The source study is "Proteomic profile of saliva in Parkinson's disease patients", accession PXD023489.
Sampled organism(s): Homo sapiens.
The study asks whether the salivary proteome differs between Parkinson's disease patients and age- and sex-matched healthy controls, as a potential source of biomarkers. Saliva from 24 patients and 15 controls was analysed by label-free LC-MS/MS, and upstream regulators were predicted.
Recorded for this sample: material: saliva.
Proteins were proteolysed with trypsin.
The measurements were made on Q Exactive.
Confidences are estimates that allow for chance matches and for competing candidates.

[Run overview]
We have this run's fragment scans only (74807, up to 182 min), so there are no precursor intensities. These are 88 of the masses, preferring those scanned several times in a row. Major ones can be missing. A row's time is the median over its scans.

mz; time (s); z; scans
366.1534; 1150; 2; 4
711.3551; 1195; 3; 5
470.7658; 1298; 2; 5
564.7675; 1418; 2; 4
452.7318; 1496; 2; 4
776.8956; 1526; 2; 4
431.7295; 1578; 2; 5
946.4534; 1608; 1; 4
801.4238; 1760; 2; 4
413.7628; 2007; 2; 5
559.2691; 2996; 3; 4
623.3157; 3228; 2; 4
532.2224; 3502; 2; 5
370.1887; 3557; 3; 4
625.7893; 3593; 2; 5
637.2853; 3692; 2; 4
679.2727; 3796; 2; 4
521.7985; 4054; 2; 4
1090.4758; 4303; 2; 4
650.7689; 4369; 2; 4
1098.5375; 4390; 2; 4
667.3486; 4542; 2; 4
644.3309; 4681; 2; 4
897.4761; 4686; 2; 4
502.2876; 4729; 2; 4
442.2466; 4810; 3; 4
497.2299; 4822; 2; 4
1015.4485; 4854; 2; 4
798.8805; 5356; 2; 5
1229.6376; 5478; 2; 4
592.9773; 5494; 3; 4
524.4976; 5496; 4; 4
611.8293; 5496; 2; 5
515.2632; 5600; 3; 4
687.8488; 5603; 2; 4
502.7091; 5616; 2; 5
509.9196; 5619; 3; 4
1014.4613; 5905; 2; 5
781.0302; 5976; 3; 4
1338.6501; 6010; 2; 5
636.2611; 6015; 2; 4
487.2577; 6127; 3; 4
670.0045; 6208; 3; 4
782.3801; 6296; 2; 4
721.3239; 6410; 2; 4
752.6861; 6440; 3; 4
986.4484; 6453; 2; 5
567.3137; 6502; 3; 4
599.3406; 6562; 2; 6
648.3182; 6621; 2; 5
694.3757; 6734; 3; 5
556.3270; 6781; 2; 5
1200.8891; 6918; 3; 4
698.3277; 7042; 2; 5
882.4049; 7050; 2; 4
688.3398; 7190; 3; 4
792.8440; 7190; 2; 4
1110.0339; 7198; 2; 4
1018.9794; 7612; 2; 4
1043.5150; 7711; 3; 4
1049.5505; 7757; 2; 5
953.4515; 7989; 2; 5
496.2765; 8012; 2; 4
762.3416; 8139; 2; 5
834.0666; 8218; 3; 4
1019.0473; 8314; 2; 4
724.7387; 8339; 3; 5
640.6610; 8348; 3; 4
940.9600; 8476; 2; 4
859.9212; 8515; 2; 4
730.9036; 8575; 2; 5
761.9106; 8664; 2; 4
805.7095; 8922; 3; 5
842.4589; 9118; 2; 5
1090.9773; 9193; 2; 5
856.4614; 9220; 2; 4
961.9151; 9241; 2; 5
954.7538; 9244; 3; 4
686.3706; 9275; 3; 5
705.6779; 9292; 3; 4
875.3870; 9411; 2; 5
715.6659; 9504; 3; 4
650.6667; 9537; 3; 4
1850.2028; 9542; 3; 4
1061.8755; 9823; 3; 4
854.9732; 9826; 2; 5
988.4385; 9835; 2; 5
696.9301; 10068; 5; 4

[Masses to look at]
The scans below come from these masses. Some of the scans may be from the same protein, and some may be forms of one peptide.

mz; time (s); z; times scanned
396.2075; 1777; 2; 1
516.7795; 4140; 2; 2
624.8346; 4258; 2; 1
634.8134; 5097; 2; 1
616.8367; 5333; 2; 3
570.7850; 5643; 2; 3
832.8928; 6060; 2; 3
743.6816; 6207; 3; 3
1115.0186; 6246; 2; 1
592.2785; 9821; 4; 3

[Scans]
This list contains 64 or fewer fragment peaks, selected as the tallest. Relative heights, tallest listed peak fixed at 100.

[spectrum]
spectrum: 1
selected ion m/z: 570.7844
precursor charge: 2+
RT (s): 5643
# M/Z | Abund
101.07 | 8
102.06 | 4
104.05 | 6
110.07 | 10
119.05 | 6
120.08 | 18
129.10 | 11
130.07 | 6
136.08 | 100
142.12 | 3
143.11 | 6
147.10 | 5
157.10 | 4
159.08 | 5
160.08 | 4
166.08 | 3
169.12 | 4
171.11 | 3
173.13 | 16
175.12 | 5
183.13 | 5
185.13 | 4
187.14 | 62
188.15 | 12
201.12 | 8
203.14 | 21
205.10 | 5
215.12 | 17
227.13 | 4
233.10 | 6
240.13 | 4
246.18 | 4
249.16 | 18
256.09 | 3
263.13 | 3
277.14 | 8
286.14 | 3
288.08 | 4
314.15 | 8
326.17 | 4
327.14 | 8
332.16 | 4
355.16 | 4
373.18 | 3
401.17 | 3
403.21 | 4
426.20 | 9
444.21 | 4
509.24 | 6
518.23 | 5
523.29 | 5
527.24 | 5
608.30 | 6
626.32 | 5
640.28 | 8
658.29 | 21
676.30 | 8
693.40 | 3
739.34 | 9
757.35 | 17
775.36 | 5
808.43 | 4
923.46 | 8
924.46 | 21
Fragment ions:
y_2	203.14
b_3	332.16
b_4	403.21
b_5	518.23
b_7	676.30
b_8	775.36
b_3-H2O	314.15
b_7-H2O	658.29
b_8-H2O	757.35
a_2	205.10
internal VAD	286.14
imm M	104.05
imm Y	136.08
Sequence: MTVADGTVYIA
ID confidence: 99%
Source protein: Carbonic anhydrase 6 (CA6, P23280)

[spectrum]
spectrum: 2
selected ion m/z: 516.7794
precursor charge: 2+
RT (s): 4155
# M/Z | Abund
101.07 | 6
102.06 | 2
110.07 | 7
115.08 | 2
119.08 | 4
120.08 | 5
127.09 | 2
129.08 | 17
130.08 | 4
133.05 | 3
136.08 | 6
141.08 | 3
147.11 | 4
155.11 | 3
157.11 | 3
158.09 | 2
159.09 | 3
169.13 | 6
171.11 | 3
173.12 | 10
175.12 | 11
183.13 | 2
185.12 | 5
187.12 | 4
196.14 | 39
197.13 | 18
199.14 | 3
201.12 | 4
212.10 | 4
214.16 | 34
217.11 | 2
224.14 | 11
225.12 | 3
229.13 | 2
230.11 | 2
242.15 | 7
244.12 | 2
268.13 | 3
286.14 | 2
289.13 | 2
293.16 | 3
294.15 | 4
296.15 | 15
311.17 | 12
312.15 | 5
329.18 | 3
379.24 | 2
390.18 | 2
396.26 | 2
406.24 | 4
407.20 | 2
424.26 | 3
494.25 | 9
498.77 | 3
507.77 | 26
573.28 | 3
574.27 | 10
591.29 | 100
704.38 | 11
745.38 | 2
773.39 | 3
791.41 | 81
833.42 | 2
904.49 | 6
Fragment ions:
y_1	175.12
y_5	591.29
y_5^2+	296.15
y_6	704.38
y_7	791.41
y_8	904.49
b_2	242.15
b_3	329.18
y_2-NH3	289.13
y_3-NH3	390.18
y_5-H2O	573.28
y_5-NH3	574.27
y_7-H2O	773.39
b_2-H2O	224.14
b_3-H2O	311.17
b_4-H2O	424.26
a_1	101.07
a_2	214.16
precursor-H2O^2+	507.77
internal PST	286.14
Sequence: QISLPSTMR
ID confidence: 99%
Source protein: Carbonic anhydrase 6 (CA6, P23280)

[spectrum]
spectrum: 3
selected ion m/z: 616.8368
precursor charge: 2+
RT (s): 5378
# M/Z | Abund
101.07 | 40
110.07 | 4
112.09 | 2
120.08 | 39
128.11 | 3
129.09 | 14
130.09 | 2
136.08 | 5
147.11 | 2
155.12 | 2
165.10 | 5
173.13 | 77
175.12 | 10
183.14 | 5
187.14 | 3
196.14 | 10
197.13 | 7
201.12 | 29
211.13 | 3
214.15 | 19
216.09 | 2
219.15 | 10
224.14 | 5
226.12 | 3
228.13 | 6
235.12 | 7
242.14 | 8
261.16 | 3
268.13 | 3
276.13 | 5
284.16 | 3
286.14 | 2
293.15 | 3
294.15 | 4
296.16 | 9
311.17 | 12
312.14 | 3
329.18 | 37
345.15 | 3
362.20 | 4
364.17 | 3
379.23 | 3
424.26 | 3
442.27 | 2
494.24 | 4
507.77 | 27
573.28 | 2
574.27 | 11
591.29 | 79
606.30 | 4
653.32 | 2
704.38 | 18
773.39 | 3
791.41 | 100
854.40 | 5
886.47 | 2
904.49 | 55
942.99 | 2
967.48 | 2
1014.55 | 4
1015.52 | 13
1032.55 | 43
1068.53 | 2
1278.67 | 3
Against scan 2, the neutral mass is about 200.11 Da heavier. Recurring here: scan 2's y_1, y_5, y_6, y_7 and y_8. Shifted by that mass: that scan's b_2 to 442.27 (b_4 here).
Fragment ions:
y_1	175.12
y_4	494.24
y_5	591.29
y_6	704.38
y_7	791.41
y_8	904.49
y_9	1032.55
b_2	201.12
b_3	329.18
b_4	442.27
y_5-H2O	573.28
y_5-NH3	574.27
y_7-H2O	773.39
y_9-H2O	1014.55
y_9-NH3	1015.52
y_9-H2O^2+	507.77
b_3-H2O	311.17
b_4-H2O	424.26
a_2	173.13
internal VQ	228.13
internal PST-H2O	268.13
internal PST	286.14
imm Q	101.07
Sequence: TVQISLPSTMR
ID confidence: 99%
Source protein: Carbonic anhydrase 6 (CA6, P23280)

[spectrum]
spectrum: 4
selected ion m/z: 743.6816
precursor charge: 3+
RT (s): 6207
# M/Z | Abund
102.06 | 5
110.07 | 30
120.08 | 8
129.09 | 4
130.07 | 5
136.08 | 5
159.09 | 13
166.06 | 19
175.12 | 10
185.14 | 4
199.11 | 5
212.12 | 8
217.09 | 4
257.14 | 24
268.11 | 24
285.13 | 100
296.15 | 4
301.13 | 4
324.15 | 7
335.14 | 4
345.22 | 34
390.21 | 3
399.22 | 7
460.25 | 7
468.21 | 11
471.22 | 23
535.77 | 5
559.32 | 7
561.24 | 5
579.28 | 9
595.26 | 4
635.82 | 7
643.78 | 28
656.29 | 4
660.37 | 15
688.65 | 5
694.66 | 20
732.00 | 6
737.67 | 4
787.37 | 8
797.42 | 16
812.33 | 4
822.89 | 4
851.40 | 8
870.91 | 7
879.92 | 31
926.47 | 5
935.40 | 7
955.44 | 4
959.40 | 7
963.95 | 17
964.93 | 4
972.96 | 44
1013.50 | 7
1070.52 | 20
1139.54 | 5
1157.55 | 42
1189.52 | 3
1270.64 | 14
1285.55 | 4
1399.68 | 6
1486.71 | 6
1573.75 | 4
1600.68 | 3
Fragment ions:
y_1	175.12
y_3	345.22
y_4	460.25
y_5	559.32
y_6	660.37
y_7	797.42
y_7^2+	399.22
y_8	926.47
y_9	1013.50
y_10	1070.52
y_10^2+	535.77
y_11	1157.55
y_11^2+	579.28
y_12	1270.64
y_12^2+	635.82
y_13	1399.68
y_14	1486.71
y_15	1573.75
y_15^2+	787.37
y_16^2+	822.89
y_17^2+	851.40
y_18^2+	879.92
y_19^2+	972.96
y_20^3+	694.66
b_2	285.13
b_3	471.22
b_6	656.29
b_9	959.40
y_7-H2O^2+	390.21
y_11-H2O	1139.54
y_18-H2O^2+	870.91
y_19-H2O^2+	963.95
b_13-H2O	1285.55
a_2	257.14
precursor-H2O^3+	737.67
internal HW-CO	296.15
internal WGG	301.13
internal HW	324.15
imm E	102.06
imm H	110.07
imm F	120.08
imm W	159.09
Sequence: FHWGGASSEISGSEHTVDGIR
ID confidence: 99%
Source protein: Carbonic anhydrase 6 (CA6, P23280)

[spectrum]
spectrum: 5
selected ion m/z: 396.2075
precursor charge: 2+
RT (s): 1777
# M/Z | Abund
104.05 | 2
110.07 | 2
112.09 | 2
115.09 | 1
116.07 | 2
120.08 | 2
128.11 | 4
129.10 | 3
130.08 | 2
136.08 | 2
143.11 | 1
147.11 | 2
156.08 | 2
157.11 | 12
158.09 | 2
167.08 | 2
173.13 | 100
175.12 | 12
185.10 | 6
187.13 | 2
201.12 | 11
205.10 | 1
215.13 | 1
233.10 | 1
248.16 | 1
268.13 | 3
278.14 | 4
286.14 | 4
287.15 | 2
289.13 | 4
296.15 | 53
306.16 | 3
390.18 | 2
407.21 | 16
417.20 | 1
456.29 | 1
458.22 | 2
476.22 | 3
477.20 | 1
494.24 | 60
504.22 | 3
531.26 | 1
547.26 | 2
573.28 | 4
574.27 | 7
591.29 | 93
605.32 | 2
Against scan 2, this peptide measures about 241.14 Da lighter. The peaks in common include scan 2's y_1, y_5 and y_5^2+.
Fragment ions:
y_1	175.12
y_2	306.16
y_3	407.21
y_4	494.24
y_5	591.29
y_5^2+	296.15
b_2	201.12
y_1-H2O	157.11
y_1-NH3	158.09
y_2-NH3	289.13
y_3-NH3	390.18
y_4-H2O	476.22
y_5-H2O	573.28
y_5-NH3	574.27
a_2	173.13
internal TM-CO	205.10
internal TM	233.10
internal PST-H2O	268.13
internal PST	286.14
imm M	104.05
Sequence: SLPSTMR
ID confidence: 99%
Source protein: Carbonic anhydrase 6 (CA6, P23280)

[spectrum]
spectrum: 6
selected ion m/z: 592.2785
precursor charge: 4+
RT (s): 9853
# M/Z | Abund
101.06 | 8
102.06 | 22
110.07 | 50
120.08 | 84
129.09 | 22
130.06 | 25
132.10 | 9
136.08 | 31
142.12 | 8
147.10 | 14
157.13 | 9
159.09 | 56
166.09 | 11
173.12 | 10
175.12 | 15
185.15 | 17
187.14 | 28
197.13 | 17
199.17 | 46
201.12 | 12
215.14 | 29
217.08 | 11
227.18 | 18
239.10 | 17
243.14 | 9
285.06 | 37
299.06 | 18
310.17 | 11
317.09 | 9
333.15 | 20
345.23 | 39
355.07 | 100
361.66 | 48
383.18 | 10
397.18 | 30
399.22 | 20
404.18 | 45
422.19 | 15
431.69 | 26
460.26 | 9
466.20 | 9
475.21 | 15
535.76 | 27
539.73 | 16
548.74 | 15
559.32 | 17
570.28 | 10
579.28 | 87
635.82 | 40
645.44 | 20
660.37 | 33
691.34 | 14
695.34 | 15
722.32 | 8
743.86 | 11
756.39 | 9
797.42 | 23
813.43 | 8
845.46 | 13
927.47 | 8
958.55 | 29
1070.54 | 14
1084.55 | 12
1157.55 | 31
Compared with scan 4, the neutral mass is about 137.06 Da heavier. Recurring here: that scan's y_6, y_7, y_7^2+, y_10, y_10^2+, y_11, y_11^2+ and y_12^2+. Moved by the same mass: scan 4's b_2 to 422.19 (b_3 here).
Fragment ions:
y_1	175.12
y_3	345.23
y_4	460.26
y_5	559.32
y_6	660.37
y_7	797.42
y_7^2+	399.22
y_10	1070.54
y_10^2+	535.76
y_11	1157.55
y_11^2+	579.28
y_12^2+	635.82
y_14^2+	743.86
b_3	422.19
b_5^2+	333.15
b_6	722.32
b_6^2+	361.66
b_7^2+	397.18
b_10^2+	548.74
y_11-H2O^2+	570.28
y_13-H2O^2+	691.34
b_3-H2O	404.18
b_8-H2O^2+	431.69
b_9-H2O^2+	475.21
b_10-H2O^2+	539.73
internal EI-CO	215.14
internal SE	217.08
internal EI	243.14
imm E	102.06
imm H	110.07
imm F	120.08
imm W	159.09
Sequence: HFHWGGASSEISGSEHTVDGIR
ID confidence: 99%
Source protein: Carbonic anhydrase 6 (CA6, P23280)

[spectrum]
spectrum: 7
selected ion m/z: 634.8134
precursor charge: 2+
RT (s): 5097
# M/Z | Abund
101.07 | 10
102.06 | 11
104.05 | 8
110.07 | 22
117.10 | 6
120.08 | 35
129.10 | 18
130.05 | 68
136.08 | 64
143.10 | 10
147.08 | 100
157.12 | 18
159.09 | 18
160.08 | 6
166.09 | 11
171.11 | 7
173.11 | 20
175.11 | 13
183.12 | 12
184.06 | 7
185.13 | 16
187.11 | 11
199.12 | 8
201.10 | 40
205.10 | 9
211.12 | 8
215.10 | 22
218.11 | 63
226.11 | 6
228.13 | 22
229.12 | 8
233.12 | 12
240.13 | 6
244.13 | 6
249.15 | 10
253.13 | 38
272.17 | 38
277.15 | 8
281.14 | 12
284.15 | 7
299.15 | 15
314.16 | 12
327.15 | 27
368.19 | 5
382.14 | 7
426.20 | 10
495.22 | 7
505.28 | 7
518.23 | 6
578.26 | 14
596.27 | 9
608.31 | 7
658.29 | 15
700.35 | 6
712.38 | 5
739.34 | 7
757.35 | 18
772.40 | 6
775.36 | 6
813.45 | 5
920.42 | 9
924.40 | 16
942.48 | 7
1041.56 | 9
Fragment ions:
y_2	218.11
b_5	518.23
b_8	775.36
b_7-H2O	658.29
b_8-H2O	757.35
b_9-H2O	920.42
a_2	205.10
imm Q	101.07
imm M	104.05
imm Y	136.08
Sequence: MTVADGTVYIAQ
ID confidence: 80%
Source protein: Carbonic anhydrase 6 (CA6, P23280), if the peptide is right

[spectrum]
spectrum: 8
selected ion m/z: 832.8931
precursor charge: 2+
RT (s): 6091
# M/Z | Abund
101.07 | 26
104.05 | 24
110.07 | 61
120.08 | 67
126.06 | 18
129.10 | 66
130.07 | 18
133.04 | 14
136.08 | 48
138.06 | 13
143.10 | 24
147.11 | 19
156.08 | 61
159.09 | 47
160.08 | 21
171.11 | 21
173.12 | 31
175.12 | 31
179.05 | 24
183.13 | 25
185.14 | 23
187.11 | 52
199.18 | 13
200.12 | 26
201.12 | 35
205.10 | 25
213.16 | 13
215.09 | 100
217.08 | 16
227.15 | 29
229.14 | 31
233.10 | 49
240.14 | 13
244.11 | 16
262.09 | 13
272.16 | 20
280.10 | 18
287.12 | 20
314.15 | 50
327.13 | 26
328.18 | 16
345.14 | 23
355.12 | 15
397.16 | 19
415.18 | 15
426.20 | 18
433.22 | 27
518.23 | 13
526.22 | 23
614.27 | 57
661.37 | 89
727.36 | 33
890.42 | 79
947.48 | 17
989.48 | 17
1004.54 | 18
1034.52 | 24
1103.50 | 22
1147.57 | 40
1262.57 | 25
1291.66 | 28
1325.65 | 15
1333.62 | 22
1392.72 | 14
Fragment ions:
y_1	156.08
y_2	287.12
y_3	415.18
y_5	614.27
y_6	727.36
y_7	890.42
y_8	989.48
y_10	1147.57
y_11	1262.57
y_12	1333.62
b_2	233.10
b_5	518.23
y_3-H2O	397.16
y_4-NH3	526.22
b_3-H2O	314.15
a_2	205.10
internal TVA	272.16
internal ADGT	345.14
imm Q	101.07
imm M	104.05
imm H	110.07
imm Y	136.08
Sequence: MTVADGTVYIAQQMH
ID confidence: 99%
Source protein: Carbonic anhydrase 6 (CA6, P23280)

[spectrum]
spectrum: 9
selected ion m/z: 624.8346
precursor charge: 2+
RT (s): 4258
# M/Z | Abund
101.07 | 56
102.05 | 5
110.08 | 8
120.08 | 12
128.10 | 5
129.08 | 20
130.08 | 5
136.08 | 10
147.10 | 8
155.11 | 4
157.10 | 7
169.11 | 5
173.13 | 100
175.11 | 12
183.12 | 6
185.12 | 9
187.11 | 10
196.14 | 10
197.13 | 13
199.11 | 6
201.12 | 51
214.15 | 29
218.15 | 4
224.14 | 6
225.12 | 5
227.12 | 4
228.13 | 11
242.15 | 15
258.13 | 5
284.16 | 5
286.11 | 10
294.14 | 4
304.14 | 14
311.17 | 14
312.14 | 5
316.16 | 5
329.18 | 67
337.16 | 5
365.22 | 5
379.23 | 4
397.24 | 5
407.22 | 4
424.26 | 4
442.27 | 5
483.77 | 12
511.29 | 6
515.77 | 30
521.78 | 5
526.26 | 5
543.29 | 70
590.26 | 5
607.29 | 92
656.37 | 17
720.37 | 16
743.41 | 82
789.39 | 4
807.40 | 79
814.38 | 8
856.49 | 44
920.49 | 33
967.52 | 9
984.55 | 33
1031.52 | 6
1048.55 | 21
Against scan 3, this peptide measures about 16.00 Da heavier. Recurring here: scan 3's b_2, b_3 and b_4. Shifted by that mass: that scan's y_5 to 607.29, y_6 to 720.37, y_7 to 807.40, y_8 to 920.49, y_9 to 1048.55.
Fragment ions:
y_5	607.29
y_6	720.37
y_7	807.40
y_8	920.49
y_9	1048.55
b_2	201.12
b_3	329.18
b_4	442.27
y_5-CH4SO	543.29
y_5-NH3	590.26
y_6-CH4SO	656.37
y_7-CH4SO	743.41
y_7-H2O	789.39
y_8-CH4SO	856.49
y_9-CH4SO	984.55
y_9-NH3	1031.52
y_9-H2O^2+	515.77
b_3-H2O	311.17
b_4-H2O	424.26
b_5-H2O	511.29
a_2	173.13
internal QI-CO	214.15
internal VQ	228.13
internal QI	242.15
imm Q	101.07
Sequence: TVQISLPSTM[+15.9949]R
ID confidence: 99%
Source protein: Carbonic anhydrase 6 (CA6, P23280)

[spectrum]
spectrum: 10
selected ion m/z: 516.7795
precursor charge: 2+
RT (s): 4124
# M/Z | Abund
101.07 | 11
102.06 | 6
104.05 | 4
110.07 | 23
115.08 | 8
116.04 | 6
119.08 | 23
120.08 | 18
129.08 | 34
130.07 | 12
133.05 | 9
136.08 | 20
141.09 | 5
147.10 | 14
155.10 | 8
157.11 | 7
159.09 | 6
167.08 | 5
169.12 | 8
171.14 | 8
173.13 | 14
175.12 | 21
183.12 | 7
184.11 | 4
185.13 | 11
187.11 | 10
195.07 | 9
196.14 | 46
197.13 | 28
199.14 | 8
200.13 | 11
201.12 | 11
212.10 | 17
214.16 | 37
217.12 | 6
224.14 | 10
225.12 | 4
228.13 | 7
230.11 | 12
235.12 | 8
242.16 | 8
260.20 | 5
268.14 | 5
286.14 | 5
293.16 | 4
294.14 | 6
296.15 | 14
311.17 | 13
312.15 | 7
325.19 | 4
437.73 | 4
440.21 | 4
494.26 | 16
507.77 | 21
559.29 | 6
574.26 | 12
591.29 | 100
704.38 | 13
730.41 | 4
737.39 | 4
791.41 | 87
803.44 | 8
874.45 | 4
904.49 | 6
The same precursor as scan 2. Recurring here: scan 2's y_1, y_5, y_6, y_7 and y_8.
Fragment ions:
y_1	175.12
y_5	591.29
y_6	704.38
y_7	791.41
y_8	904.49
y_1-H2O	157.11
y_5-NH3	574.26
b_2-H2O	224.14
b_2-NH3	225.12
b_3-H2O	311.17
a_1	101.07
a_2	214.16
precursor-H2O^2+	507.77
internal PST	286.14
imm M	104.05
Sequence: QISLPSTMR
ID confidence: 99%
Source protein: Carbonic anhydrase 6 (CA6, P23280)

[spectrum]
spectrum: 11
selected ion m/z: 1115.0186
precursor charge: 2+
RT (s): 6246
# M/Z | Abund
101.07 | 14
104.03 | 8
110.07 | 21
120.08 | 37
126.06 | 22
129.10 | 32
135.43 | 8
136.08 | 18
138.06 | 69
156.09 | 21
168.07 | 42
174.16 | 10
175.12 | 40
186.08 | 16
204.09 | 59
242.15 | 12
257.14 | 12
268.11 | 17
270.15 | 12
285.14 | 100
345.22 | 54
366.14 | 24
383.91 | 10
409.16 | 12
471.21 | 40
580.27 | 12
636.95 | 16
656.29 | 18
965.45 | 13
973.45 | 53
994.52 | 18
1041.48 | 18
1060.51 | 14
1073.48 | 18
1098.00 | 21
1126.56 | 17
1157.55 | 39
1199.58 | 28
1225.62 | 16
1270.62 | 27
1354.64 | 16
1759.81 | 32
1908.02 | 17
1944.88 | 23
Same neutral mass as scan 4, in a different charge state. Recurring here: that scan's b_2, b_3, b_6, y_1, y_3, y_11 and y_12.
Fragment ions:
y_1	175.12
y_3	345.22
y_11	1157.55
y_12	1270.62
y_19	1944.88
y_20^2+	1041.48
b_2	285.14
b_3	471.21
b_6	656.29
a_2	257.14
imm H	110.07
imm F	120.08
Sequence: FHWGGASSEISGSEHTVDGIR
ID confidence: 90%
Source protein: Carbonic anhydrase 6 (CA6, P23280)

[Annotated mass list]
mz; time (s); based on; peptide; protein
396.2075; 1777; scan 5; SLPSTMR; CA6
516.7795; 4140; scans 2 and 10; QISLPSTMR; CA6
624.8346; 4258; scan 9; TVQISLPSTM[+15.9949]R; CA6
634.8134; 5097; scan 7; MTVADGTVYIAQ (uncertain); CA6, if the peptide is right
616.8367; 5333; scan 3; TVQISLPSTMR; CA6
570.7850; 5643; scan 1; MTVADGTVYIA; CA6
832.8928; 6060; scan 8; MTVADGTVYIAQQMH; CA6
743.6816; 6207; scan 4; FHWGGASSEISGSEHTVDGIR; CA6
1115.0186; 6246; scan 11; FHWGGASSEISGSEHTVDGIR; CA6
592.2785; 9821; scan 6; HFHWGGASSEISGSEHTVDGIR; CA6

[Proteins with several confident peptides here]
- Scans 1, 2, 3, 4, 5, 6, 8, 9, 10 and 11: 7 peptides of Carbonic anhydrase 6 (CA6, P23280). These scans cover residues 86-132 of its 308 residues. Scan 7 may belong here too.